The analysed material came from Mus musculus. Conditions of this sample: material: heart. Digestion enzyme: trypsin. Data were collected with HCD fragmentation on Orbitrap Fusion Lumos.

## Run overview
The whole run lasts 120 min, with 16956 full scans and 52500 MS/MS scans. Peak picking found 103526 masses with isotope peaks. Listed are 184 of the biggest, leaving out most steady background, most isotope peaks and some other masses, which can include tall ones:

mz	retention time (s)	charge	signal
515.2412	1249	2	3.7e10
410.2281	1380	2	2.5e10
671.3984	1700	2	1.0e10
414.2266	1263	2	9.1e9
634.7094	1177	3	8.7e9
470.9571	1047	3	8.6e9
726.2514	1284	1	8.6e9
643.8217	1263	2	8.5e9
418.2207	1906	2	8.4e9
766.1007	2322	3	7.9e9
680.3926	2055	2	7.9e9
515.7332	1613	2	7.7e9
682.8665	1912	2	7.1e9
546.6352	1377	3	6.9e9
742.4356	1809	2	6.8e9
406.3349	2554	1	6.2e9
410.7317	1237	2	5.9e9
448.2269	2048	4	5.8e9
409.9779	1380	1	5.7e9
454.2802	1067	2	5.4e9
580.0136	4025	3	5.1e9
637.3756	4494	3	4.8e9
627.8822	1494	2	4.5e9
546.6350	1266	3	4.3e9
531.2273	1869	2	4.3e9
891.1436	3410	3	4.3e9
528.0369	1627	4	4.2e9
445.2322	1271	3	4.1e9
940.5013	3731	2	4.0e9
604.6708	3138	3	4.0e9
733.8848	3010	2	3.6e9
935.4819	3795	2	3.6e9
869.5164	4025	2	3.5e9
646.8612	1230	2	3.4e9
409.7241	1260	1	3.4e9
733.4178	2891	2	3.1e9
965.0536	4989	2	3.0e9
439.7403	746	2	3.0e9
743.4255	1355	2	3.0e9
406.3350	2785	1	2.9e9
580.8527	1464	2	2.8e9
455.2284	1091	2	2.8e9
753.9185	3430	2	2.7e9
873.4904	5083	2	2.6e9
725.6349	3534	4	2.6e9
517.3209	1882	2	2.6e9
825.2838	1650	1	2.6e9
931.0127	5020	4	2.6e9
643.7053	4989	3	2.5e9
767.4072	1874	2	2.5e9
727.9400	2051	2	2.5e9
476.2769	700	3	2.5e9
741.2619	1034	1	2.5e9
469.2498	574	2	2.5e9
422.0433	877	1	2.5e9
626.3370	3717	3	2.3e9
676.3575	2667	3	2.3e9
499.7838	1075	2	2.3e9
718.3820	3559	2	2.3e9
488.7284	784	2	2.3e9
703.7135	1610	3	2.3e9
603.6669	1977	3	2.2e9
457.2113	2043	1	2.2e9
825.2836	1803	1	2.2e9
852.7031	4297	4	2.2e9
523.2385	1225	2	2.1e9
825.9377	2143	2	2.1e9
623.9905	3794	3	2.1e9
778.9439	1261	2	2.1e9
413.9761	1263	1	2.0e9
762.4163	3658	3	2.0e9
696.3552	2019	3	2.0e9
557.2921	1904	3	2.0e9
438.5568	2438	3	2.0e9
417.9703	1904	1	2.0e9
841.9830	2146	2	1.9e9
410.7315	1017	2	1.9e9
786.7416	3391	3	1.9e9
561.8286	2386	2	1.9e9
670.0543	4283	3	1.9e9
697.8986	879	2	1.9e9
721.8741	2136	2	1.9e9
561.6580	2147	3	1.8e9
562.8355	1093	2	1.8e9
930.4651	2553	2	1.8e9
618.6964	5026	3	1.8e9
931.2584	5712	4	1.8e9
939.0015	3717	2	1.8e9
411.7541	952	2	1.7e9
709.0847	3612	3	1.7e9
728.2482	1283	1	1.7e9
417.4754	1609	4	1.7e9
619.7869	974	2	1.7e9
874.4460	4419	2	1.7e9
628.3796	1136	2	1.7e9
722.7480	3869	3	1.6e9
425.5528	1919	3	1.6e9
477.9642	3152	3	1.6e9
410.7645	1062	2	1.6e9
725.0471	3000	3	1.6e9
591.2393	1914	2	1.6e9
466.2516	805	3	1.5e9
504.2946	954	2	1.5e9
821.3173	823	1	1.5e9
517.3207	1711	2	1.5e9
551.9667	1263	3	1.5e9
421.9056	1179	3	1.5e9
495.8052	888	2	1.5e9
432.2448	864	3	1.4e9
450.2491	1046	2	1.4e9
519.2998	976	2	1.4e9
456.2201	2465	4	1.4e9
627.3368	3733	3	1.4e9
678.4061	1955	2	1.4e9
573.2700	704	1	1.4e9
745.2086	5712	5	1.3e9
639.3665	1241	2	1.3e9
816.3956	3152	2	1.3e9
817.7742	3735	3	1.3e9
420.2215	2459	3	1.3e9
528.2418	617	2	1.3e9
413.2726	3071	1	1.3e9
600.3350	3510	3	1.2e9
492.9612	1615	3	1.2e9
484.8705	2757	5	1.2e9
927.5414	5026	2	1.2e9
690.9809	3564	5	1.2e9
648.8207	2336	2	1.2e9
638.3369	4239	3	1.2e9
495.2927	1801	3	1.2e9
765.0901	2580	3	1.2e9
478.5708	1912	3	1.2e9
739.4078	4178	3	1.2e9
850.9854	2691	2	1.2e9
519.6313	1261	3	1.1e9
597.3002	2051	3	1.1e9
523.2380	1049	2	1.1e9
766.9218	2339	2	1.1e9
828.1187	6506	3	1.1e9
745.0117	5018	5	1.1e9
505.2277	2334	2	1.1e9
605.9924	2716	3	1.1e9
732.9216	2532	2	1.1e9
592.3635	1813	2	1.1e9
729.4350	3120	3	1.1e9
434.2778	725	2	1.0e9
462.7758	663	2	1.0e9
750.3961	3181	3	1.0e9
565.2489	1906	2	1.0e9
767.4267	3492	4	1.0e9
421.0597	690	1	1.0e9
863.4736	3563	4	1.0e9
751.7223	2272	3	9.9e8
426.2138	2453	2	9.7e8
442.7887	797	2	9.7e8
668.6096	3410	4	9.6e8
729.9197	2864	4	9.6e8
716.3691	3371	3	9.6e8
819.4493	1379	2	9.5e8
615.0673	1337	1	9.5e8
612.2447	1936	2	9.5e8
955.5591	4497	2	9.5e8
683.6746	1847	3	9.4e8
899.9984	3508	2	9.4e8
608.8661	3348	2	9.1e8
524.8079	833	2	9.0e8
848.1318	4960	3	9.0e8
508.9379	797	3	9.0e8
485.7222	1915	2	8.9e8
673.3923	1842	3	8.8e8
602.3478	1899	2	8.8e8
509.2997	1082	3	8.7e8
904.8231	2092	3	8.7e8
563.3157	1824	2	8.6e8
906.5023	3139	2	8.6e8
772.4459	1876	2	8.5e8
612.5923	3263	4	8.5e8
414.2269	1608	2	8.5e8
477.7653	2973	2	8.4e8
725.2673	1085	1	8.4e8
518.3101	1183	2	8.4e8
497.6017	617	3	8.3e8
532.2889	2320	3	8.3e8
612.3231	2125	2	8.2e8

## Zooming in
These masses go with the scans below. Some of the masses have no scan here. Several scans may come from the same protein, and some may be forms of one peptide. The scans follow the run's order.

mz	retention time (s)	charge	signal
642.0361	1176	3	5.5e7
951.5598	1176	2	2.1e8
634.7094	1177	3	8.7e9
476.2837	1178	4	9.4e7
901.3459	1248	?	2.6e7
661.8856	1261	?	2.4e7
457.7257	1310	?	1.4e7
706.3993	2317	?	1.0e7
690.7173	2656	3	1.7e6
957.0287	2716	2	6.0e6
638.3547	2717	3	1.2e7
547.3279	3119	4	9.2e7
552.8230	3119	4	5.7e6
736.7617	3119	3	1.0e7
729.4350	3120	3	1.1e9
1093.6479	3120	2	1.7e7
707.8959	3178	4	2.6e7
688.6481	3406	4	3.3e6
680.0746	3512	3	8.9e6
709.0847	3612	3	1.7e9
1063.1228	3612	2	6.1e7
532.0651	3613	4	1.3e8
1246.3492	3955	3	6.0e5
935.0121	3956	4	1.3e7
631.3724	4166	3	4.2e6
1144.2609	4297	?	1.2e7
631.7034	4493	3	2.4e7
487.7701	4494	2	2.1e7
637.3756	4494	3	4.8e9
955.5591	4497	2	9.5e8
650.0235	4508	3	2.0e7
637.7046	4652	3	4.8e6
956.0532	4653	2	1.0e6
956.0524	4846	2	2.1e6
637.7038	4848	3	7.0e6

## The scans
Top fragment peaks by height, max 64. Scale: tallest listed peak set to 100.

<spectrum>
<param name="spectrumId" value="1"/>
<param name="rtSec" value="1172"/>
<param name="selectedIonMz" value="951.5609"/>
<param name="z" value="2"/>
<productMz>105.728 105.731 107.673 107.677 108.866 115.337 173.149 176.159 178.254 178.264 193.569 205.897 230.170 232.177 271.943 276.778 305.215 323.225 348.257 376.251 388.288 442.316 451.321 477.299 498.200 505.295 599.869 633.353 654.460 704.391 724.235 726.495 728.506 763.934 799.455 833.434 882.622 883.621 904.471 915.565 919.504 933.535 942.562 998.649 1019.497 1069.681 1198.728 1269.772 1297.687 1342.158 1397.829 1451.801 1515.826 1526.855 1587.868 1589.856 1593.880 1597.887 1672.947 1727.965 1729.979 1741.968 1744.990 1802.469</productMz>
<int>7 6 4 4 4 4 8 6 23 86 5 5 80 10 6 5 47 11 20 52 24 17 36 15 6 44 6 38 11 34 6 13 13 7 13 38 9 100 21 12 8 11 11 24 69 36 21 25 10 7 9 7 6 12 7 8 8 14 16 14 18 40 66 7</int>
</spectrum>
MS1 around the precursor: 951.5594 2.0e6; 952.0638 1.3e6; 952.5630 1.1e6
Likeliest peptide: (tmtpro)-AEQAEADK(tmtpro)K(tmtpro)
Probability: 0.99
Runners-up: none in contention
Peak assignments: y(1)+ at 451.321; y(2)+ at 883.621; y(3)+ at 998.649; y(4)+ at 1069.681; y(5)+ at 1198.728; y(5)++ at 599.869; y(6)+ at 1269.772; y(7)+ at 1397.829; y(8)+ at 1526.855; y(8)++ at 763.934; b(1)+ at 376.251; b(2)+ at 505.295; b(3)+ at 633.353; b(4)+ at 704.391; b(5)+ at 833.434; b(6)+ at 904.471; b(7)+ at 1019.497; b(8)+ at 1451.801; a(1)+ at 348.257; a(2)+ at 477.299; p-H2O++ at 942.562; whole tag at 305.215

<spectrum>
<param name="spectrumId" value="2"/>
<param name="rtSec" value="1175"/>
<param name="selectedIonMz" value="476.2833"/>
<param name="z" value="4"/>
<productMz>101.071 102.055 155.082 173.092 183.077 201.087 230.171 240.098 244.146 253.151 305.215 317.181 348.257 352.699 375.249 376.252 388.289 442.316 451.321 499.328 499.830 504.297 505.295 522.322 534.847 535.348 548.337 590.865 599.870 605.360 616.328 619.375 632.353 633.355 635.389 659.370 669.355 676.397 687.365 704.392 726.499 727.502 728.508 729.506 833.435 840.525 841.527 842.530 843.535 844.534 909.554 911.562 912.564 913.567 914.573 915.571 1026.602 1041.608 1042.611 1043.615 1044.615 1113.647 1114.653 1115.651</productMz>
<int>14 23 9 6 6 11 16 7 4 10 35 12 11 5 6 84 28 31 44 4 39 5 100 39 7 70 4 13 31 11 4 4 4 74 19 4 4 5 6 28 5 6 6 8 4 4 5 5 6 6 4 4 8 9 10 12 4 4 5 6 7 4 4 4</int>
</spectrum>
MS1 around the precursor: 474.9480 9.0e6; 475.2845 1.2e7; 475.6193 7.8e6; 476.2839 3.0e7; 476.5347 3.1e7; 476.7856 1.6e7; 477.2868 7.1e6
Same neutral mass as scan 1, at another charge and at about the same time. Recurring here: that scan's b(1)+, b(2)+, b(3)+, b(4)+, b(5)+, y(1)+ and y(5)++.
Likeliest peptide: (tmtpro)-AEQAEADK(tmtpro)K(tmtpro)
Probability: 0.99
Runners-up: none in contention
Peak assignments: y(1)+ at 451.321; y(2)++ at 442.316; y(3)++ at 499.830; y(4)++ at 535.348; y(5)++ at 599.870; y(6)++ at 635.389; b(1)+ at 376.252; b(2)+ at 505.295; b(3)+ at 633.355; b(4)+ at 704.392; b(5)+ at 833.435; y(5)-H2O++ at 590.865; b(3)-NH3+ at 616.328; b(4)-NH3+ at 687.365; a(1)+ at 348.257; a(3)+ at 605.360; a(4)+ at 676.397; int AE-CO at 173.092; int AE-H2O at 183.077; int AE at 201.087; int DK(tmtpro) at 548.337; int ADK(tmtpro) at 619.375; imm Q at 101.071; imm E at 102.055; whole tag at 305.215

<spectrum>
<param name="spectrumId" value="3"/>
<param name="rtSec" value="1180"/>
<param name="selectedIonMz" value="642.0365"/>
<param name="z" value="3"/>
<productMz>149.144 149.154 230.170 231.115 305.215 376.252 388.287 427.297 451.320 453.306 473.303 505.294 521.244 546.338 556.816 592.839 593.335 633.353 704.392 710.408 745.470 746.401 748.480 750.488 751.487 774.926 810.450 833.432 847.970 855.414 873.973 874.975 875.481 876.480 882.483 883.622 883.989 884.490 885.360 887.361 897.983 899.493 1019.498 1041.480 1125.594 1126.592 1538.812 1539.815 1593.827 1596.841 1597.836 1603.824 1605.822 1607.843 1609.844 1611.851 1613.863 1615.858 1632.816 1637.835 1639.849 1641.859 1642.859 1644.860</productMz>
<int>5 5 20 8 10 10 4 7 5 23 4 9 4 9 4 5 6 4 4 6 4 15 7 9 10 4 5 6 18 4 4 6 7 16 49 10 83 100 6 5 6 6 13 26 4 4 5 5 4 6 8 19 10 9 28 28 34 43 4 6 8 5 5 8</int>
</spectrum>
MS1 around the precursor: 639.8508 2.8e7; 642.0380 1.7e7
Likeliest peptide: (tmtpro)-AEQAEADK(tmtpro)K(tmtpro) with a sodium ion in place of a proton (+21.982 Da); the site is not settled
Probability: 0.40
Runners-up: something else 0.60
Peak assignments: y(1)+ at 451.320; y(2)+ at 883.622; y(4)++ at 546.338; y(7)++ at 710.408; y(8)++ at 774.926; b(1)+ at 376.252; b(2)+ at 505.294; b(3)+ at 633.353; b(4)+ at 704.392; b(5)+ at 833.432; b(7)+ at 1041.480; whole tag at 305.215

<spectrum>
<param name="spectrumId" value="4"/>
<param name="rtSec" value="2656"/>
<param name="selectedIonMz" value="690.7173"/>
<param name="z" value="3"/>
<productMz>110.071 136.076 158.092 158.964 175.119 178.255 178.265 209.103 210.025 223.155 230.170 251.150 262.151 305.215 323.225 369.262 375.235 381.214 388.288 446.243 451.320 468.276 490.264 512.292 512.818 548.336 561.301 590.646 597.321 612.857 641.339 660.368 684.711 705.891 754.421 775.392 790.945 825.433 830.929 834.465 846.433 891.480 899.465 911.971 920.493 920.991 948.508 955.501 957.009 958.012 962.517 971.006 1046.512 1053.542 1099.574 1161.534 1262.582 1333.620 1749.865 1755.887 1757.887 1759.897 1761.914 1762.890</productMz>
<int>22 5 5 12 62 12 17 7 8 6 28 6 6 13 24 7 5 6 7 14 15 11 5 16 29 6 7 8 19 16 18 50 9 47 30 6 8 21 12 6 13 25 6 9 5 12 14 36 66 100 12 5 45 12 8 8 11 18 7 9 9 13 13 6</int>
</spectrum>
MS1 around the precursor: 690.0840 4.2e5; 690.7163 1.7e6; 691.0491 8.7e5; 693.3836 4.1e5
Likeliest peptide: (tmtpro)-K(tmtpro)ATDAEADVASLN(deam)R
Probability: 0.98
Runners-up: none in contention
Peak assignments: y(1)+ at 175.119; y(4)+ at 490.264; y(5)+ at 561.301; y(6)+ at 660.368; y(7)+ at 775.392; y(8)+ at 846.433; y(10)+ at 1046.512; y(11)+ at 1161.534; y(12)+ at 1262.582; y(13)+ at 1333.620; b(1)++ at 369.262; b(4)++ at 512.818; b(5)++ at 548.336; b(6)++ at 612.857; b(8)++ at 705.891; b(10)++ at 790.945; b(11)++ at 834.465; b(13)++ at 948.508; y(1)-NH3+ at 158.092; p-H2O+++ at 684.711; whole tag at 305.215

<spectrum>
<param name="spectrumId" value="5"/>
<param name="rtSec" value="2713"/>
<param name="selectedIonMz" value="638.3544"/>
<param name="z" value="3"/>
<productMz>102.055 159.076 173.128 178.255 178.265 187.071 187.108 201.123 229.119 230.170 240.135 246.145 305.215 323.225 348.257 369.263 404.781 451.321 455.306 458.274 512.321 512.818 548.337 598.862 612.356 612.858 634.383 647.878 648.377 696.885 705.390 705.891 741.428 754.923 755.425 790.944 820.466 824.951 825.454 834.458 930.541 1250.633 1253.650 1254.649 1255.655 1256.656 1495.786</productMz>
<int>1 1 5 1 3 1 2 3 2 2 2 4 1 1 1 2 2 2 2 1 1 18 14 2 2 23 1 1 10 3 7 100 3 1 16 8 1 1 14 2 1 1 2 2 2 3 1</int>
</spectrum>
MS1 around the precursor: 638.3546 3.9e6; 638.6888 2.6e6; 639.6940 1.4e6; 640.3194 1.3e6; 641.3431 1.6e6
Compared with scan 4, the neutral mass is about 157.09 Da lighter. Recurring here: that scan's b(1)++, b(4)++, b(5)++, b(6)++, b(8)++, b(10)++ and b(11)++.
Likeliest peptide: (tmtpro)-K(tmtpro)ATDAEADVASLN
Probability: 0.99
Runners-up: none in contention
Peak assignments: y(2)+ at 246.145; b(1)++ at 369.263; b(2)++ at 404.781; b(3)++ at 455.306; b(4)++ at 512.818; b(5)++ at 548.337; b(6)++ at 612.858; b(7)++ at 648.377; b(8)++ at 705.891; b(9)++ at 755.425; b(10)++ at 790.944; b(11)++ at 834.458; y(2)-NH3+ at 229.119; b(8)-H2O++ at 696.885; b(11)-H2O++ at 825.454; int AS at 159.076; int SL-CO at 173.128; int DA at 187.071; int SL at 201.123; imm E at 102.055; whole tag at 305.215

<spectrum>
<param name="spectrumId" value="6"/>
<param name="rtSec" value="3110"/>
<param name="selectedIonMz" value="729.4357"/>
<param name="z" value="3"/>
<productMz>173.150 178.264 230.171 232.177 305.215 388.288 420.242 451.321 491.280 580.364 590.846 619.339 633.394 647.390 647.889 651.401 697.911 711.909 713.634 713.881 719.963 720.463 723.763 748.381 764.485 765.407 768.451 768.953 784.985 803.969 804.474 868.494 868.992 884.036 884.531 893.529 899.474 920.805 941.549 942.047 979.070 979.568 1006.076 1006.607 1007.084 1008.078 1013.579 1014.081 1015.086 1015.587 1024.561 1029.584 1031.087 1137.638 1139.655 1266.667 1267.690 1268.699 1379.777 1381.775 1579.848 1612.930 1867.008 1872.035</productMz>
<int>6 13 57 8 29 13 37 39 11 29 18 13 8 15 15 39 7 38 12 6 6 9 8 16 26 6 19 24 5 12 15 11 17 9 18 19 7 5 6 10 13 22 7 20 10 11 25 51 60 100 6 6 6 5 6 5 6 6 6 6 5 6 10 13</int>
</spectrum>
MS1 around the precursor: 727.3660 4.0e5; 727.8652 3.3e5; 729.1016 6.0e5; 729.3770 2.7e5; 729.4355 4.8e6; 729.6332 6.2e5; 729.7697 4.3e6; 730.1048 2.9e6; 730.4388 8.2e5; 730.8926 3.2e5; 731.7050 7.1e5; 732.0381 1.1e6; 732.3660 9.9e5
Likeliest peptide: (tmtpro)-DAQEK(tmtpro)LELAEK(tmtpro)
Probability: 0.99
Runners-up: none in contention
Peak assignments: y(1)+ at 451.321; y(2)+ at 580.364; y(3)+ at 651.401; y(4)+ at 764.485; y(5)+ at 893.529; y(6)+ at 1006.607; y(7)++ at 719.963; y(10)++ at 884.036; b(1)+ at 420.242; b(2)+ at 491.280; b(3)+ at 619.339; b(4)+ at 748.381; b(5)++ at 590.846; b(6)++ at 647.390; b(7)++ at 711.909; b(8)++ at 768.451; b(9)++ at 803.969; b(10)++ at 868.494; y(3)-H2O+ at 633.394; p-NH3+++ at 723.763; whole tag at 305.215; b(6)++ 13C at 647.889; y(7)++ 13C at 720.463; b(8)++ 13C at 768.953; b(9)++ 13C at 804.474; b(10)++ 13C at 868.992; y(10)++ 13C at 884.531

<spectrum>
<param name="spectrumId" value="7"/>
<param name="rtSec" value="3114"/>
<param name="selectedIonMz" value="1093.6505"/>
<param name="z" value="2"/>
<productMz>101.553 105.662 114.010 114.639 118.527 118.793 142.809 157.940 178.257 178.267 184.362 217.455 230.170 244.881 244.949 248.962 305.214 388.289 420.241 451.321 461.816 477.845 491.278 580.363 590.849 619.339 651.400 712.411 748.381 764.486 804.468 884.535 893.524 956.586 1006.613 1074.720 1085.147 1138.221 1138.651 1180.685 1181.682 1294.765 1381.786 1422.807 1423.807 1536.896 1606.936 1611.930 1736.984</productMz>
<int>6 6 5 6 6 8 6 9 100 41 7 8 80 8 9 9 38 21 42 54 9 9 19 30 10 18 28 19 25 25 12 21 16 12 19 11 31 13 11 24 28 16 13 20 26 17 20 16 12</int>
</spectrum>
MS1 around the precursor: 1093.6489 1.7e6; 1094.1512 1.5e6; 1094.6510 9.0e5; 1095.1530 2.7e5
Same neutral mass as scan 6, in a different charge state and at about the same time. Recurring here: scan 6's b(4)+, b(5)++, y(1)+, y(2)+, y(3)+, y(4)+, y(5)+ and y(6)+.
Likeliest peptide: (tmtpro)-DAQEK(tmtpro)LELAEK(tmtpro)
Probability: 0.99
Runners-up: none in contention
Peak assignments: y(1)+ at 451.321; y(2)+ at 580.363; y(3)+ at 651.400; y(4)+ at 764.486; y(5)+ at 893.524; y(6)+ at 1006.613; b(1)+ at 420.241; b(2)+ at 491.278; b(3)+ at 619.339; b(4)+ at 748.381; b(5)+ at 1180.685; b(5)++ at 590.849; b(7)+ at 1422.807; b(9)+ at 1606.936; whole tag at 305.214; b(5)+ 13C at 1181.682; b(7)+ 13C at 1423.807

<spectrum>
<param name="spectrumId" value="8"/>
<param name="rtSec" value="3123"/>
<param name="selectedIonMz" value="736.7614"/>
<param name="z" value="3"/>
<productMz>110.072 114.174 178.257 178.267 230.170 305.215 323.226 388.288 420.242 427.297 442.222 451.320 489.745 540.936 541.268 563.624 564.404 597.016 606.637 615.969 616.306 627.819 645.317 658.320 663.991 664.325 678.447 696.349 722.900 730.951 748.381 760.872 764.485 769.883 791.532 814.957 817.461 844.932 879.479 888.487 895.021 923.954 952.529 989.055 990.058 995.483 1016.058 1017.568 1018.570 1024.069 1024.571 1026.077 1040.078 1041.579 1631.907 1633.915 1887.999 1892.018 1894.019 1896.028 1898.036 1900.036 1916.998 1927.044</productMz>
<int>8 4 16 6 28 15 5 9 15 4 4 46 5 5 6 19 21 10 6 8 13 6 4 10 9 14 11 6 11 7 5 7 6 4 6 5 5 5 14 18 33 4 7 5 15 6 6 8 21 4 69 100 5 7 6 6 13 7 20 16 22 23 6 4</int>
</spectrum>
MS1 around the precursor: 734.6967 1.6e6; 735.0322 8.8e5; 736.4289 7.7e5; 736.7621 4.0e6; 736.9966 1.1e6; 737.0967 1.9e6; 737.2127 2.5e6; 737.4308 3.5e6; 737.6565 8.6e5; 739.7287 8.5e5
Relative to scan 7, the neutral mass is about 21.98 Da heavier. Recurring here: that scan's b(1)+, b(4)+, y(1)+ and y(4)+.
Likeliest peptide: (tmtpro)-DAQEK(tmtpro)LELAEK(tmtpro) plus a sodium ion in place of a proton (+21.982 Da), site not determined
Probability: 0.90
Runners-up: none in contention
Peak assignments: y(1)+ at 451.320; y(4)+ at 764.485; y(7)++ at 730.951; y(10)++ at 895.021; y(10)+++ at 597.016; b(1)+ at 420.242; b(4)+ at 748.381; b(7)++ at 722.900; b(9)++ at 814.957; b(10)++ at 879.479; whole tag at 305.215

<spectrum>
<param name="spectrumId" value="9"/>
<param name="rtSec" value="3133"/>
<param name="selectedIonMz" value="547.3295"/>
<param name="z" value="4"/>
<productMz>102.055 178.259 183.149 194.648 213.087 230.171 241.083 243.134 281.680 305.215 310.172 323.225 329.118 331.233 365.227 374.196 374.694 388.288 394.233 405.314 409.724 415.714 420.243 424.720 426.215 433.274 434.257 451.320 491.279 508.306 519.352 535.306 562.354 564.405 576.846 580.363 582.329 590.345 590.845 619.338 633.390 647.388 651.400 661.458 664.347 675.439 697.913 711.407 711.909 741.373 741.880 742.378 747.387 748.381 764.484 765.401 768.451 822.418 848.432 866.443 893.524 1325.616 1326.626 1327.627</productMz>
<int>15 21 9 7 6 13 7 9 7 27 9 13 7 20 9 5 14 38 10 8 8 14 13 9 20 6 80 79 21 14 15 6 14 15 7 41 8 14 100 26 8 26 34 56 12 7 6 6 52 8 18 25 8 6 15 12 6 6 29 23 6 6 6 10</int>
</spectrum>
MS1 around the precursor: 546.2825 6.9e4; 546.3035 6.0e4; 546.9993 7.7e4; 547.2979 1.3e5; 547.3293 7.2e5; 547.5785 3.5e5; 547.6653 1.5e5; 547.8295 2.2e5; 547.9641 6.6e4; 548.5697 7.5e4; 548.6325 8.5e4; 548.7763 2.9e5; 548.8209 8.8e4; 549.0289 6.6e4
The same neutral mass as scan 7, in a different charge state and at about the same time. The peaks in common include scan 7's b(3)+, b(4)+, b(5)++, y(1)+, y(2)+, y(3)+, y(4)+ and y(5)+.
Likeliest peptide: (tmtpro)-DAQEK(tmtpro)LELAEK(tmtpro)
Probability: 0.99
Runners-up: none in contention
Peak assignments: y(1)+ at 451.320; y(2)+ at 580.363; y(3)+ at 651.400; y(4)+ at 764.484; y(5)+ at 893.524; b(1)+ at 420.243; b(2)+ at 491.279; b(3)+ at 619.338; b(4)+ at 748.381; b(5)++ at 590.845; b(6)++ at 647.388; b(7)++ at 711.909; b(8)++ at 768.451; y(2)-H2O+ at 562.354; y(2)-H2O++ at 281.680; y(3)-H2O+ at 633.390; b(5)-NH3++ at 582.329; int EK(tmtpro)L at 675.439; imm E at 102.055; whole tag at 305.215

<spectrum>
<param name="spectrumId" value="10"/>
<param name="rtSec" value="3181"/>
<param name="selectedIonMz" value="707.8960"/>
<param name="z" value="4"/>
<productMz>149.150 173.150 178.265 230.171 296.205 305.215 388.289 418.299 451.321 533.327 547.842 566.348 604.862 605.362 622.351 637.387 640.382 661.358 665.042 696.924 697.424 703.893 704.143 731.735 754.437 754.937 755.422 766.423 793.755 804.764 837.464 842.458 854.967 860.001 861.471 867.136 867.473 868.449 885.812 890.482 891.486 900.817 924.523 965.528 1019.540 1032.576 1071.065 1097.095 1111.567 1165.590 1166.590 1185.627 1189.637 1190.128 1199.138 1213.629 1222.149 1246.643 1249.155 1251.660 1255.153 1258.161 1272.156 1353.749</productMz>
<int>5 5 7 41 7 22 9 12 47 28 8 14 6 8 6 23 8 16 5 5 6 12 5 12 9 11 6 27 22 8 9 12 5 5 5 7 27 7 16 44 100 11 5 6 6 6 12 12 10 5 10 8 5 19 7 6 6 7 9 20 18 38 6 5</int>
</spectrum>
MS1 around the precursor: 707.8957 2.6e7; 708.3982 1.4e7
Likeliest peptide: (tmtpro)-LDK(tmtpro)ENAIDRAEQAEADK(tmtpro)
Probability: 0.50
Runners-up: (tmtpro)-LDK(tmtpro)ENALDRAEQAEADK(tmtpro) 0.50
These differ only by I and L, which have the same mass.
Peak assignments (best match): y(1)+ at 451.321; y(2)+ at 566.348; y(3)+ at 637.387; y(4)+ at 766.423; y(5)+ at 837.464; y(6)+ at 965.528; y(9)++ at 661.358; b(1)+ at 418.299; b(2)+ at 533.327; b(4)++ at 547.842; b(5)++ at 604.862; b(6)++ at 640.382; b(7)++ at 696.924; b(8)++ at 754.437; b(16)++ at 1189.637; whole tag at 305.215; b(5)++ 13C at 605.362; b(7)++ 13C at 697.424; b(8)++ 13C at 754.937

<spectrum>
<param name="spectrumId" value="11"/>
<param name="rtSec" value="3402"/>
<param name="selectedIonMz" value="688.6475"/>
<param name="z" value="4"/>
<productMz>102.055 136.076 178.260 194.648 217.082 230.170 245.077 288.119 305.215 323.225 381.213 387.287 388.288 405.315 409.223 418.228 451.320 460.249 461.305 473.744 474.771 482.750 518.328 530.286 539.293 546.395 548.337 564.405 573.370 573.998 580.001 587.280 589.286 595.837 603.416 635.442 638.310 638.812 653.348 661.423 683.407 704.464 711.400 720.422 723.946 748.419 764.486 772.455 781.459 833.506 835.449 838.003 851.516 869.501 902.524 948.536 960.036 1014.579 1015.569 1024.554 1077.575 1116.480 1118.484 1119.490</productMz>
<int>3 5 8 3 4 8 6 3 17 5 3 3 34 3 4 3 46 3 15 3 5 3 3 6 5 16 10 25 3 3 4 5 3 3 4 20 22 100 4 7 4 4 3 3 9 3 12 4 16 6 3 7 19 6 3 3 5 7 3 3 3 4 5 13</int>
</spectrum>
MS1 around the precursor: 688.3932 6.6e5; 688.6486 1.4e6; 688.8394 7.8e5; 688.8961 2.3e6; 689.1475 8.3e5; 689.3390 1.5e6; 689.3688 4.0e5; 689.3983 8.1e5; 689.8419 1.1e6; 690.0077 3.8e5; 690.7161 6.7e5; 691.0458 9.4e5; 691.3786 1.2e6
Likeliest peptide: LK(tmtpro)GTEDELDK(tmtpro)YSEALK(tmtpro)
Probability: 0.99
Runners-up: none in contention
Peak assignments: y(1)+ at 451.320; y(2)+ at 564.405; y(3)+ at 635.442; y(4)+ at 764.486; y(5)+ at 851.516; y(6)+ at 1014.579; y(7)++ at 723.946; y(8)++ at 781.459; y(9)++ at 838.003; y(10)++ at 902.524; y(11)++ at 960.036; y(12)++ at 1024.554; b(2)+ at 546.395; b(3)+ at 603.416; b(4)+ at 704.464; b(5)+ at 833.506; b(6)+ at 948.536; b(6)++ at 474.771; b(7)+ at 1077.575; b(7)++ at 539.293; b(8)++ at 595.837; b(9)++ at 653.348; b(10)++ at 869.501; b(10)+++ at 580.001; y(8)-H2O++ at 772.455; b(7)-H2O++ at 530.286; int SE at 217.082; int ED at 245.077; int GTE at 288.119; int DK(tmtpro) at 548.337; int LDK(tmtpro) at 661.423; int K(tmtpro)YS at 683.407; int DK(tmtpro)Y at 711.400; int K(tmtpro)GTE at 720.422; imm E at 102.055; imm Y at 136.076; whole tag at 305.215

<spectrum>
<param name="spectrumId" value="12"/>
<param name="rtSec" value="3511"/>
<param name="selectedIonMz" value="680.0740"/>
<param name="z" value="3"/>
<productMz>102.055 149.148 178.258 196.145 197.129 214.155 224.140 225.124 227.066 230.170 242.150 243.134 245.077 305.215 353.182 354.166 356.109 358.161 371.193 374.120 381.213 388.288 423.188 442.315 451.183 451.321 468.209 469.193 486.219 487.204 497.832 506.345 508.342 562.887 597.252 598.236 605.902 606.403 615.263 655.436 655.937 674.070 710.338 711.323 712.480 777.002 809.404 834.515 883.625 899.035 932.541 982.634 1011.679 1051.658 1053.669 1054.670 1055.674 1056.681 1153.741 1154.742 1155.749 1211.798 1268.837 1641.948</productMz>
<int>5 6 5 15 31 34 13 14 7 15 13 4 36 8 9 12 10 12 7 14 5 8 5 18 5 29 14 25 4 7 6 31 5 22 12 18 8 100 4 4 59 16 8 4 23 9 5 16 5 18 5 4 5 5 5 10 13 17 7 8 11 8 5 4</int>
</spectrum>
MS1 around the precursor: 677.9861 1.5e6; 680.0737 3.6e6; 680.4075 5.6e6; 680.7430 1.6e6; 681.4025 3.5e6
Likeliest peptide: QLEDELVSLQK(tmtpro)K(tmtpro)
Probability: 0.99
Runners-up: none in contention
Peak assignments: y(1)+ at 451.321; y(2)+ at 883.625; y(2)++ at 442.315; y(3)+ at 1011.679; y(3)++ at 506.345; y(4)++ at 562.887; y(5)+ at 1211.798; y(5)++ at 606.403; y(6)++ at 655.937; y(7)++ at 712.480; y(8)++ at 777.002; y(9)++ at 834.515; y(10)++ at 899.035; b(2)+ at 242.150; b(3)+ at 371.193; b(4)+ at 486.219; b(5)+ at 615.263; y(3)-NH3++ at 497.832; b(2)-H2O+ at 224.140; b(2)-NH3+ at 225.124; b(3)-H2O+ at 353.182; b(3)-NH3+ at 354.166; b(4)-H2O+ at 468.209; b(4)-NH3+ at 469.193; b(5)-H2O+ at 597.252; b(5)-NH3+ at 598.236; b(6)-H2O+ at 710.338; b(6)-NH3+ at 711.323; b(7)-H2O+ at 809.404; a(2)+ at 214.155; p-H2O+++ at 674.070; int ED-H2O at 227.066; int LE at 243.134; int ED at 245.077; int EDE-H2O at 356.109; int LED at 358.161; int EDE at 374.120; int LEDE at 487.204; imm E at 102.055; whole tag at 305.215

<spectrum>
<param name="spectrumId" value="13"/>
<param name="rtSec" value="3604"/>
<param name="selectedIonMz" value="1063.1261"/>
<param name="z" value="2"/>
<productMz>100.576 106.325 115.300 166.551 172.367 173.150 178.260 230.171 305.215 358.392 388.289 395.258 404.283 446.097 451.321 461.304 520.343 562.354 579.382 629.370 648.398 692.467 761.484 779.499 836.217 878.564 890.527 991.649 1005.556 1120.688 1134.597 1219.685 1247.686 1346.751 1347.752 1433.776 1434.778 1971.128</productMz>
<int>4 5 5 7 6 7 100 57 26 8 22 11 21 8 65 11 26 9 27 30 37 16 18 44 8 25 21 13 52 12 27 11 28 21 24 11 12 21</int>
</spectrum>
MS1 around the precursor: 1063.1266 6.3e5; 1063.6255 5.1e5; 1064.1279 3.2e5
Likeliest peptide: SK(tmtpro)QLEDELVSLQK(tmtpro)
Probability: 0.99
Runners-up: none in contention
Peak assignments: y(1)+ at 451.321; y(2)+ at 579.382; y(3)+ at 692.467; y(4)+ at 779.499; y(5)+ at 878.564; y(6)+ at 991.649; y(7)+ at 1120.688; b(2)+ at 520.343; b(3)+ at 648.398; b(4)+ at 761.484; b(5)+ at 890.527; b(6)+ at 1005.556; b(7)+ at 1134.597; b(8)+ at 1247.686; b(9)+ at 1346.751; b(10)+ at 1433.776; y(2)-NH3+ at 562.354; a(8)+ at 1219.685; whole tag at 305.215; b(9)+ 13C at 1347.752; b(10)+ 13C at 1434.778

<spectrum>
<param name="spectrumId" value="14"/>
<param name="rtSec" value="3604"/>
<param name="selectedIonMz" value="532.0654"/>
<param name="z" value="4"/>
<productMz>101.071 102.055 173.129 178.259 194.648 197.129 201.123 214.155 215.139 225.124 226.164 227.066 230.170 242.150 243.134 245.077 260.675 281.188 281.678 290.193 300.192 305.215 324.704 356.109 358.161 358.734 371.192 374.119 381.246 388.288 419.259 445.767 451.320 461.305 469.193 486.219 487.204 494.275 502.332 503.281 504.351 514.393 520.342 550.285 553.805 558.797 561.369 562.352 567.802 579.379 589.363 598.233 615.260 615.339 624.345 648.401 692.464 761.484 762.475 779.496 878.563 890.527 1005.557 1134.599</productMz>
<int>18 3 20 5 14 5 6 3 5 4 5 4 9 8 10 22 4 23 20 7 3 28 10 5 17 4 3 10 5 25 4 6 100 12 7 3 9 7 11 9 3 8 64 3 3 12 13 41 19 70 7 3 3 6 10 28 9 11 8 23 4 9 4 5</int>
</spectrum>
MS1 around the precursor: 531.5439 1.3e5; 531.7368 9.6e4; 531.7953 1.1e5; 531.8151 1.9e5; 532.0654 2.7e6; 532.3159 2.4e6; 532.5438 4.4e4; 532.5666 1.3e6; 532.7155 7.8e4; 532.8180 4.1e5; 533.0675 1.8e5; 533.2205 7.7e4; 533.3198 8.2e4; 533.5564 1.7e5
Same neutral mass as scan 13, at another charge and at about the same time. The peaks in common include that scan's b(5)+, b(6)+, b(7)+, y(1)+, y(2)+, y(3)+, y(4)+ and y(5)+.
Likeliest peptide: SK(tmtpro)QLEDELVSLQK(tmtpro)
Probability: 0.99
Runners-up: none in contention
Peak assignments: y(1)+ at 451.320; y(1)++ at 226.164; y(2)+ at 579.379; y(2)++ at 290.193; y(3)+ at 692.464; y(4)+ at 779.496; y(5)+ at 878.563; b(2)+ at 520.342; b(2)++ at 260.675; b(3)+ at 648.401; b(3)++ at 324.704; b(4)+ at 761.484; b(4)++ at 381.246; b(5)+ at 890.527; b(5)++ at 445.767; b(6)+ at 1005.557; b(6)++ at 503.281; b(7)+ at 1134.599; b(7)++ at 567.802; b(8)++ at 624.345; y(2)-H2O+ at 561.369; y(2)-NH3+ at 562.352; y(2)-NH3++ at 281.678; y(4)-NH3+ at 762.475; b(2)-H2O+ at 502.332; b(6)-H2O++ at 494.275; b(7)-H2O++ at 558.797; b(8)-H2O++ at 615.339; int SL-CO at 173.129; int SL at 201.123; int QL-CO at 214.155; int LE-CO at 215.139; int LE-H2O at 225.124; int ED-H2O at 227.066; int QL at 242.150; int LE at 243.134; int ED at 245.077; int LVS at 300.192; int EDE-H2O at 356.109; int LED at 358.161; int QLE at 371.192; int EDE at 374.119; int QLED at 486.219; int LEDE at 487.204; imm Q at 101.071; imm E at 102.055; whole tag at 305.215

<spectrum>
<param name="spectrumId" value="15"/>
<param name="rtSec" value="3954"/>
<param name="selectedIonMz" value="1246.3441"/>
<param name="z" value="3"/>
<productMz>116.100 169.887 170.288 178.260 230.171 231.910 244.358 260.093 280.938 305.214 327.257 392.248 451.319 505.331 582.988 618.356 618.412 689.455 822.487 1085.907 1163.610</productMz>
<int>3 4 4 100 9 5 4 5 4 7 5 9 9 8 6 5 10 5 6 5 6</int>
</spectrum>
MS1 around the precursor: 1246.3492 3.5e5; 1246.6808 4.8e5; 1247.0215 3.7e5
Likeliest peptide: (tmtpro)-SLIASEEEYSTK(tmtpro)EDK(tmtpro)YEEEIK(tmtpro)
Probability: 0.90
Runners-up: none in contention
Peak assignments: y(1)+ at 451.319; y(4)+ at 822.487; b(1)+ at 392.248; b(2)+ at 505.331; b(3)+ at 618.412; b(4)+ at 689.455; b(8)+ at 1163.610; whole tag at 305.214

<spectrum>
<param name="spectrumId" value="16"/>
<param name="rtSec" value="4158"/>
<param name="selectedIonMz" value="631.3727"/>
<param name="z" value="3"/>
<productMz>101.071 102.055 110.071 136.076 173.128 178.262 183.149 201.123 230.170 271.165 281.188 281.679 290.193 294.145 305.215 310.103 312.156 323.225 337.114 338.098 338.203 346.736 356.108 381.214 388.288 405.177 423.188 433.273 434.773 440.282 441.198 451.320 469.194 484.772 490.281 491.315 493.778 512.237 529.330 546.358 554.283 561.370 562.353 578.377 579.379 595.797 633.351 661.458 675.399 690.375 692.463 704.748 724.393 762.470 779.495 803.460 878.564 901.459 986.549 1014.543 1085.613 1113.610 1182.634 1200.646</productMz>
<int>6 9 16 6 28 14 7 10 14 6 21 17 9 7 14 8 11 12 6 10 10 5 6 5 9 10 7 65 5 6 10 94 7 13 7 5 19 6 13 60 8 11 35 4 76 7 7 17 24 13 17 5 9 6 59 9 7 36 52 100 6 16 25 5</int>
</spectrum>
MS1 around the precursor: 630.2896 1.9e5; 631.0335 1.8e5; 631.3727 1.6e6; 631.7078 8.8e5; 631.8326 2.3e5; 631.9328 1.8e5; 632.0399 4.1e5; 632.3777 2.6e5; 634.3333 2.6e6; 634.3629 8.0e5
Relative to scan 14, this peptide measures about 233.14 Da lighter. The peaks in common include that scan's y(1)+, y(2)+, y(2)++, y(3)+, y(4)+ and y(5)+. Moved by the same mass: scan 14's b(7)+ to 901.459 (b(5)+ here).
Likeliest peptide: (tmtpro)-QLED(-h2o)ELVSLQK(tmtpro)
Probability: 0.60
Runners-up: (tmtpro)-QLEDE(-h2o)LVSLQK(tmtpro) 0.30
The site of the modification is ambiguous.
Peak assignments (best match): y(1)+ at 451.320; y(2)+ at 579.379; y(2)++ at 290.193; y(3)+ at 692.463; y(3)++ at 346.736; y(4)+ at 779.495; y(5)+ at 878.564; b(1)+ at 433.273; b(2)+ at 546.358; b(3)+ at 675.399; b(5)+ at 901.459; b(6)+ at 1014.543; b(7)+ at 1113.610; b(8)+ at 1200.646; y(2)-H2O+ at 561.370; y(2)-NH3+ at 562.353; y(2)-NH3++ at 281.679; y(4)-NH3+ at 762.470; b(2)-NH3+ at 529.330; b(8)-H2O+ at 1182.634; a(6)+ at 986.549; a(7)+ at 1085.613; int SL-CO at 173.128; int SL at 201.123; int ED(-h2o)E-H2O at 338.098; int ED(-h2o)E at 356.108; int LED(-h2o)E at 469.194; imm Q at 101.071; imm E at 102.055; whole tag at 305.215

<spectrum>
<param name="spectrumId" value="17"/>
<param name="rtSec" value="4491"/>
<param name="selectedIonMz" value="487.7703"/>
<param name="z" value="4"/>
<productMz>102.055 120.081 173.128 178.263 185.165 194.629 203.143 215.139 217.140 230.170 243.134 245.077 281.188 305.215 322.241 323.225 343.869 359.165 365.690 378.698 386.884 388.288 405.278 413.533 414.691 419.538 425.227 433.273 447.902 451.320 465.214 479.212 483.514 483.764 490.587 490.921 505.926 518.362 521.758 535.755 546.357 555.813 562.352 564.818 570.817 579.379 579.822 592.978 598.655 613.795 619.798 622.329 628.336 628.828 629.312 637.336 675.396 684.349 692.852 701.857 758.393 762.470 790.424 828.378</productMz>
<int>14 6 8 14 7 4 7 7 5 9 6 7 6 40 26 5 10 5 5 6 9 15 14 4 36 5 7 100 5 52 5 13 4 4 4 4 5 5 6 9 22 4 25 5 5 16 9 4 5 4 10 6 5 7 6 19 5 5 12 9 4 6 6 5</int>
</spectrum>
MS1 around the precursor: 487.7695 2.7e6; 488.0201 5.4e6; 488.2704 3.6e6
Compared with scan 14, the neutral mass is about 177.18 Da lighter. Recurring here: that scan's y(1)+ and y(2)+. Shifted by that mass: that scan's b(6)+ to 828.378 (b(4)+ here).
Likeliest peptide: (tmtpro)-QLEDELVSLQK(tmtpro), carrying a calcium ion in place of two protons (+37.947 Da) at an undetermined site
Probability: 0.90
Runners-up: none in contention
Peak assignments: y(1)+ at 451.320; y(2)+ at 579.379; y(8)++ at 637.336; y(9)++ at 701.857; y(10)++ at 758.393; b(1)+ at 433.273; b(2)+ at 546.357; b(3)+ at 675.396; b(4)+ at 828.378; y(2)-NH3+ at 562.352; y(4)-NH3+ at 762.470; y(8)-H2O++ at 628.336; y(8)-NH3++ at 628.828; y(9)-H2O++ at 692.852; a(1)+ at 405.278; a(2)+ at 518.362; p-NH3++++ at 483.514; int LE-CO at 215.139; int LE at 243.134; imm E at 102.055; whole tag at 305.215; p-NH3++++ 13C at 483.764

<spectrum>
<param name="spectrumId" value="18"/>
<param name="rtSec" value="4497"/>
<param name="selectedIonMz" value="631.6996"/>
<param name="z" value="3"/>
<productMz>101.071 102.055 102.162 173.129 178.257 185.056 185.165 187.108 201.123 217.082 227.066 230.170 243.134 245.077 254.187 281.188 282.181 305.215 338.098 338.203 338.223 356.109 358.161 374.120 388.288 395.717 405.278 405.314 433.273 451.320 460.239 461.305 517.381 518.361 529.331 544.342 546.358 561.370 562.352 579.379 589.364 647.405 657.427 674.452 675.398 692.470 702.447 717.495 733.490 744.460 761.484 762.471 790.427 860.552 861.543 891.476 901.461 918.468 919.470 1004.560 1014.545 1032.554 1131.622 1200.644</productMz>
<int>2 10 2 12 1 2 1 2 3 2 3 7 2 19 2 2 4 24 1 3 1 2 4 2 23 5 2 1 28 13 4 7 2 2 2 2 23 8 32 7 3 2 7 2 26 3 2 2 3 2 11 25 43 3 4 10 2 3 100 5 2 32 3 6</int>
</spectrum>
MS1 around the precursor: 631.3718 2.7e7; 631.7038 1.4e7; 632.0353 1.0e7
Likeliest peptide: none found

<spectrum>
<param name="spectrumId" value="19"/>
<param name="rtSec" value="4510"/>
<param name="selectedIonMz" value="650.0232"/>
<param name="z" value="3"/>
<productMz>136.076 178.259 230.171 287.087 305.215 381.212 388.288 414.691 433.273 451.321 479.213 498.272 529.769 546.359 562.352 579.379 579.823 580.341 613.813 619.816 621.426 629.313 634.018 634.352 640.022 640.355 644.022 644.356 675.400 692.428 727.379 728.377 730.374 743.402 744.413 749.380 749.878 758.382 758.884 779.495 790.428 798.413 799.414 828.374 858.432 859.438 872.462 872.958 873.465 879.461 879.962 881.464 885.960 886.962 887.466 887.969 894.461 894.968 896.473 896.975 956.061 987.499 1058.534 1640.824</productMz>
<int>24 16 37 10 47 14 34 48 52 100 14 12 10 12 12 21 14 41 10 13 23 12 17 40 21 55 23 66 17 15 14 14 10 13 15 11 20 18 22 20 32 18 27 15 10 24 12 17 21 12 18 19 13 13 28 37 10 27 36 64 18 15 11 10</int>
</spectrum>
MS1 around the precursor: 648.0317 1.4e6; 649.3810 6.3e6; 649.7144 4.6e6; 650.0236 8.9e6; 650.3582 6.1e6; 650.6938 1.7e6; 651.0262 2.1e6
The same neutral mass as scan 17, at another charge and at about the same time. The peaks in common include scan 17's b(1)+, b(2)+, b(3)+, b(4)+, y(1)+ and y(2)+.
Likeliest peptide: (tmtpro)-QLEDELVSLQK(tmtpro) plus a calcium ion in place of two protons (+37.947 Da), site not determined
Probability: 0.90
Runners-up: none in contention
Peak assignments: y(1)+ at 451.321; y(2)+ at 579.379; y(4)+ at 779.495; b(1)+ at 433.273; b(2)+ at 546.359; b(3)+ at 675.400; b(4)+ at 828.374; y(2)-NH3+ at 562.352; p-H2O+++ at 644.022; whole tag at 305.215

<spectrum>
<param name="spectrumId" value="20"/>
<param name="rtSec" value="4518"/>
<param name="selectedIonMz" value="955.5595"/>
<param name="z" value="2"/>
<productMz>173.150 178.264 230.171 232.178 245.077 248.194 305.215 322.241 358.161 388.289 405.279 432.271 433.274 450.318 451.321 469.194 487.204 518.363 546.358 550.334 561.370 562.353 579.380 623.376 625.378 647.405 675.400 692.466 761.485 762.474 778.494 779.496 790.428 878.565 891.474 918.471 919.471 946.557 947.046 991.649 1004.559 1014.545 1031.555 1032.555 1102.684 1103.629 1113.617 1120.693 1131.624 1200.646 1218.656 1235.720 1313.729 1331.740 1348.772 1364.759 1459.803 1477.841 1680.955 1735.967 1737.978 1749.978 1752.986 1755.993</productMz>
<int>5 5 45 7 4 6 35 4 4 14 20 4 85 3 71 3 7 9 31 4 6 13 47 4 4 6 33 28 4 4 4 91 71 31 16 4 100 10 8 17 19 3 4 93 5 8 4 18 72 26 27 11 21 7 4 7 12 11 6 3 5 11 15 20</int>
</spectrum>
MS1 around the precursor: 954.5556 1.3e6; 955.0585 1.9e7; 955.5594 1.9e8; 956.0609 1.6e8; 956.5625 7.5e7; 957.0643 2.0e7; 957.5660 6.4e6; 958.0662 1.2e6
Compared with scan 19, this peptide measures about 37.94 Da lighter. The peaks in common include that scan's b(1)+, b(2)+, b(3)+, y(1)+, y(2)+ and y(4)+. Moved by the same mass: scan 19's b(4)+ to 790.428.
Likeliest peptide: (tmtpro)-QLEDELVSLQK(tmtpro)
Probability: 0.99
Runners-up: none in contention
Peak assignments: y(1)+ at 451.321; y(2)+ at 579.380; y(3)+ at 692.466; y(4)+ at 779.496; y(5)+ at 878.565; y(6)+ at 991.649; y(7)+ at 1120.693; y(8)+ at 1235.720; y(9)+ at 1364.759; y(10)+ at 1477.841; b(1)+ at 433.274; b(2)+ at 546.358; b(3)+ at 675.400; b(4)+ at 790.428; b(5)+ at 919.471; b(6)+ at 1032.555; b(7)+ at 1131.624; b(8)+ at 1218.656; b(9)+ at 1331.740; b(10)+ at 1459.803; y(2)-H2O+ at 561.370; y(2)-NH3+ at 562.353; y(4)-H2O+ at 761.485; y(4)-NH3+ at 762.474; y(7)-H2O+ at 1102.684; b(6)-H2O+ at 1014.545; b(7)-H2O+ at 1113.617; b(8)-H2O+ at 1200.646; b(9)-H2O+ at 1313.729; a(1)+ at 405.279; a(2)+ at 518.363; a(3)+ at 647.405; a(5)+ at 891.474; a(6)+ at 1004.559; a(7)+ at 1103.629; p-H2O++ at 946.557; p-NH3++ at 947.046; int ED at 245.077; int LED at 358.161; int LEDE at 487.204; whole tag at 305.215

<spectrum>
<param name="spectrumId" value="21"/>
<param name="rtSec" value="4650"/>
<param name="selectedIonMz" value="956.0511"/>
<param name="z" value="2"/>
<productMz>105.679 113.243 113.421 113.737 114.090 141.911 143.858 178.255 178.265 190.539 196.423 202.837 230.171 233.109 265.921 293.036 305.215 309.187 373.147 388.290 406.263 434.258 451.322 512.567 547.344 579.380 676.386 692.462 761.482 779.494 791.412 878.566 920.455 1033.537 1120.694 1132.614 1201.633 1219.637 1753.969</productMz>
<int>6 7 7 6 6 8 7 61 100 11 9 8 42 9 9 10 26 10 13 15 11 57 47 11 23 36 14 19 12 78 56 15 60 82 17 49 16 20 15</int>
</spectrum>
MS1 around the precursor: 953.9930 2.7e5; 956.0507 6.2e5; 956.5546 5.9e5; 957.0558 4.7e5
Relative to scan 20, the neutral mass is about 0.98 Da heavier. Shared peaks include scan 20's y(1)+, y(2)+, y(3)+, y(4)+, y(5)+ and y(7)+. Shifted by that mass: scan 20's b(1)+ to 434.258, b(2)+ to 547.344, b(3)+ to 676.386, b(4)+ to 791.412, b(5)+ to 920.455.
Likeliest peptide: (tmtpro)-Q(deam)LEDELVSLQK(tmtpro)
Probability: 0.99
Runners-up: none in contention
Peak assignments: y(1)+ at 451.322; y(2)+ at 579.380; y(3)+ at 692.462; y(4)+ at 779.494; y(5)+ at 878.566; y(7)+ at 1120.694; b(1)+ at 434.258; b(2)+ at 547.344; b(3)+ at 676.386; b(4)+ at 791.412; b(5)+ at 920.455; b(6)+ at 1033.537; b(7)+ at 1132.614; b(8)+ at 1219.637; y(4)-H2O+ at 761.482; b(8)-H2O+ at 1201.633; a(1)+ at 406.263; whole tag at 305.215

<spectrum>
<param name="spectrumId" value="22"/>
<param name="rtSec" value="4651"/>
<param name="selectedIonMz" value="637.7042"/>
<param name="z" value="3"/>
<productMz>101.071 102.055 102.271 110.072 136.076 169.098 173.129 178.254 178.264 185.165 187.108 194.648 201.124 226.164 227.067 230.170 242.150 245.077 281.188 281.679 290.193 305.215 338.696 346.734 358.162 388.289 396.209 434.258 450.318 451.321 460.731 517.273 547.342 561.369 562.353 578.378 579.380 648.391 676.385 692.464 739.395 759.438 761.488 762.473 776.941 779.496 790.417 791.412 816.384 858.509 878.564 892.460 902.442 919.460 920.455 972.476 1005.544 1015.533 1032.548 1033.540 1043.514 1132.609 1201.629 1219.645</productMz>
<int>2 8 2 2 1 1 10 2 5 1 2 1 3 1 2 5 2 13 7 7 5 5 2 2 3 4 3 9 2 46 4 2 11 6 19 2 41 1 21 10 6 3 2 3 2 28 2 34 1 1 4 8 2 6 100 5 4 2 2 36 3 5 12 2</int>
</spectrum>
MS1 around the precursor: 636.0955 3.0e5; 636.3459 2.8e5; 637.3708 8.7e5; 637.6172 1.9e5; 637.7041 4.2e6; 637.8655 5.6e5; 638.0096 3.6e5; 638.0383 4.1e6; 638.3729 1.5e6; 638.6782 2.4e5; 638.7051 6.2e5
The same neutral mass as scan 21, at another charge and at about the same time. Recurring here: that scan's b(6)+, b(7)+, b(8)+, y(1)+, y(2)+, y(3)+, y(4)+ and y(5)+.
Likeliest peptide: (tmtpro)-Q(deam)LEDELVSLQK(tmtpro)
Probability: 0.99
Runners-up: none in contention
Peak assignments: y(1)+ at 451.321; y(1)++ at 226.164; y(2)+ at 579.380; y(2)++ at 290.193; y(3)+ at 692.464; y(3)++ at 346.734; y(4)+ at 779.496; y(5)+ at 878.564; b(1)+ at 434.258; b(2)+ at 547.342; b(3)+ at 676.385; b(4)+ at 791.412; b(5)+ at 920.455; b(6)+ at 1033.540; b(7)+ at 1132.609; b(8)+ at 1219.645; y(2)-H2O+ at 561.369; y(2)-NH3+ at 562.353; y(2)-NH3++ at 281.679; y(4)-H2O+ at 761.488; y(4)-NH3+ at 762.473; b(5)-H2O+ at 902.442; b(6)-H2O+ at 1015.533; b(8)-H2O+ at 1201.629; a(3)+ at 648.391; a(5)+ at 892.460; a(6)+ at 1005.544; int VS-H2O at 169.098; int SL-CO at 173.129; int VS at 187.108; int SL at 201.124; int ED-H2O at 227.067; int LQ at 242.150; int ED at 245.077; int LED at 358.162; imm Q at 101.071; imm E at 102.055; whole tag at 305.215

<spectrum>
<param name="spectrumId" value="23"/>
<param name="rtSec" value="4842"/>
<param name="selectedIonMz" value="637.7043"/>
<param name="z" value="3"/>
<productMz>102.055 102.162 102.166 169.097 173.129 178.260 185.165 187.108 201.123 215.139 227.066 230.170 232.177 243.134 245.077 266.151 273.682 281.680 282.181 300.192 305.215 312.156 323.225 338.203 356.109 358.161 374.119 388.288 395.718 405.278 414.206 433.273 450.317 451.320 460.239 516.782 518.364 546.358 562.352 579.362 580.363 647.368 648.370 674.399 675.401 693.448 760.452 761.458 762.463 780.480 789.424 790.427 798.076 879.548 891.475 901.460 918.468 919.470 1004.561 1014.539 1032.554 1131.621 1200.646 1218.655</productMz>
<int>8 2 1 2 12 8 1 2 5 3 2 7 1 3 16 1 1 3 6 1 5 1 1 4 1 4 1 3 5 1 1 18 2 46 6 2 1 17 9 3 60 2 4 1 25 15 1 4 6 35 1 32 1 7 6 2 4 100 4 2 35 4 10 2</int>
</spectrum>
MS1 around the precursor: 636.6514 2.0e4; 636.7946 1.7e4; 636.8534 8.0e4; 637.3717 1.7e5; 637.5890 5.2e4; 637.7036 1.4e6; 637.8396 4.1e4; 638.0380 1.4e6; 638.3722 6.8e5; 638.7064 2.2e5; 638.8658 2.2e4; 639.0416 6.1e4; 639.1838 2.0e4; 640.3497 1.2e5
Against scan 20, this peptide measures about 0.99 Da heavier. Shared peaks include that scan's b(2)+, b(3)+, b(4)+, b(5)+, b(6)+, b(7)+, b(8)+ and y(1)+. Shifted by that mass: that scan's y(2)+ to 580.363, y(3)+ to 693.448, y(4)+ to 780.480, y(5)+ to 879.548.
Likeliest peptide: (tmtpro)-QLEDELVSLQ(deam)K(tmtpro)
Probability: 0.99
Runners-up: none in contention
Peak assignments: y(1)+ at 451.320; y(2)+ at 580.363; y(3)+ at 693.448; y(4)+ at 780.480; y(5)+ at 879.548; b(1)+ at 433.273; b(2)+ at 546.358; b(3)+ at 675.401; b(4)+ at 790.427; b(5)+ at 919.470; b(6)+ at 1032.554; b(7)+ at 1131.621; b(8)+ at 1218.655; y(2)-H2O+ at 562.352; y(4)-H2O+ at 762.463; b(5)-H2O+ at 901.460; b(6)-H2O+ at 1014.539; b(8)-H2O+ at 1200.646; a(1)+ at 405.278; a(2)+ at 518.364; a(5)+ at 891.475; a(6)+ at 1004.561; int VS-H2O at 169.097; int SL-CO at 173.129; int VS at 187.108; int SL at 201.123; int LE-CO at 215.139; int ED-H2O at 227.066; int LE at 243.134; int ED at 245.077; int LVS-H2O at 282.181; int LVS at 300.192; int EDE-H2O at 356.109; int LED at 358.161; int EDE at 374.119; imm E at 102.055; whole tag at 305.215

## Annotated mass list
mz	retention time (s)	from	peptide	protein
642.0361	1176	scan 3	(tmtpro)-AEQAEADK(tmtpro)K(tmtpro), carrying a sodium ion in place of a proton (+21.982 Da) at an undetermined site (only a guess)	Tpm1 (or a close relative), if the peptide is right
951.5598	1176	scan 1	(tmtpro)-AEQAEADK(tmtpro)K(tmtpro)	Tpm1 (or a close relative)
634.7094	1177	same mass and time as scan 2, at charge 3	(tmtpro)-AEQAEADK(tmtpro)K(tmtpro)	Tpm1 (or a close relative)
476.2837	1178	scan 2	(tmtpro)-AEQAEADK(tmtpro)K(tmtpro)	Tpm1 (or a close relative)
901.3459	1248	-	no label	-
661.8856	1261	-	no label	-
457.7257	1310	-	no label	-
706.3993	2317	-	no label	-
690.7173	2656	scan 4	(tmtpro)-K(tmtpro)ATDAEADVASLN(deam)R	Tpm1 (or a close relative)
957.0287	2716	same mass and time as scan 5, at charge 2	(tmtpro)-K(tmtpro)ATDAEADVASLN	Tpm1 (or a close relative)
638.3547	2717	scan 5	(tmtpro)-K(tmtpro)ATDAEADVASLN	Tpm1 (or a close relative)
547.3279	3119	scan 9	(tmtpro)-DAQEK(tmtpro)LELAEK(tmtpro)	Tpm1 (or a close relative)
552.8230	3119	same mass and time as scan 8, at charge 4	(tmtpro)-DAQEK(tmtpro)LELAEK(tmtpro) with a sodium ion in place of a proton (+21.982 Da); the site is not settled	Tpm1 (or a close relative)
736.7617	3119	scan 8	(tmtpro)-DAQEK(tmtpro)LELAEK(tmtpro), carrying a sodium ion in place of a proton (+21.982 Da) at an undetermined site	Tpm1 (or a close relative)
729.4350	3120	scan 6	(tmtpro)-DAQEK(tmtpro)LELAEK(tmtpro)	Tpm1 (or a close relative)
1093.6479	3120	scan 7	(tmtpro)-DAQEK(tmtpro)LELAEK(tmtpro)	Tpm1 (or a close relative)
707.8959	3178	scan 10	(tmtpro)-LDK(tmtpro)ENAIDRAEQAEADK(tmtpro) (I or L uncertain)	Tpm1 (or a close relative)
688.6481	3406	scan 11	LK(tmtpro)GTEDELDK(tmtpro)YSEALK(tmtpro)	Tpm1 (or a close relative)
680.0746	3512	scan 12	QLEDELVSLQK(tmtpro)K(tmtpro)	Tpm1
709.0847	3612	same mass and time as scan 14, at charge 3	SK(tmtpro)QLEDELVSLQK(tmtpro)	Tpm1
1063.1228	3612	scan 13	SK(tmtpro)QLEDELVSLQK(tmtpro)	Tpm1
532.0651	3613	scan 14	SK(tmtpro)QLEDELVSLQK(tmtpro)	Tpm1
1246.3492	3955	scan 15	(tmtpro)-SLIASEEEYSTK(tmtpro)EDK(tmtpro)YEEEIK(tmtpro)	a variant or close relative of Tpm1
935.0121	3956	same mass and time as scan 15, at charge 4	(tmtpro)-SLIASEEEYSTK(tmtpro)EDK(tmtpro)YEEEIK(tmtpro)	a variant or close relative of Tpm1
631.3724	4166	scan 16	(tmtpro)-QLED(-h2o)ELVSLQK(tmtpro) (site uncertain)	Tpm1
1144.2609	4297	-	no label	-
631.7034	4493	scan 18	no label	-
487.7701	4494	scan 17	(tmtpro)-QLEDELVSLQK(tmtpro), carrying a calcium ion in place of two protons (+37.947 Da) at an undetermined site	Tpm1
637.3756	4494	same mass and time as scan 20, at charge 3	(tmtpro)-QLEDELVSLQK(tmtpro)	Tpm1
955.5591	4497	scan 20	(tmtpro)-QLEDELVSLQK(tmtpro)	Tpm1
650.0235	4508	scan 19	(tmtpro)-QLEDELVSLQK(tmtpro) with a calcium ion in place of two protons (+37.947 Da); the site is not settled	Tpm1
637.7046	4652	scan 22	(tmtpro)-Q(deam)LEDELVSLQK(tmtpro)	Tpm1
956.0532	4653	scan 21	(tmtpro)-Q(deam)LEDELVSLQK(tmtpro)	Tpm1
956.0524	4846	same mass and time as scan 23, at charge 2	(tmtpro)-QLEDELVSLQ(deam)K(tmtpro)	Tpm1
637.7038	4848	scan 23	(tmtpro)-QLEDELVSLQ(deam)K(tmtpro)	Tpm1

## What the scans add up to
- Scans 1, 2, 4, 5, 6, 7, 8, 9, 10, 11, 12, 13, 14, 15, 16, 17, 19, 20, 21, 22 and 23: 10 peptides of Tropomyosin alpha-1 chain (Tpm1, P58771) or of its close relatives. Scan 3 may belong here too.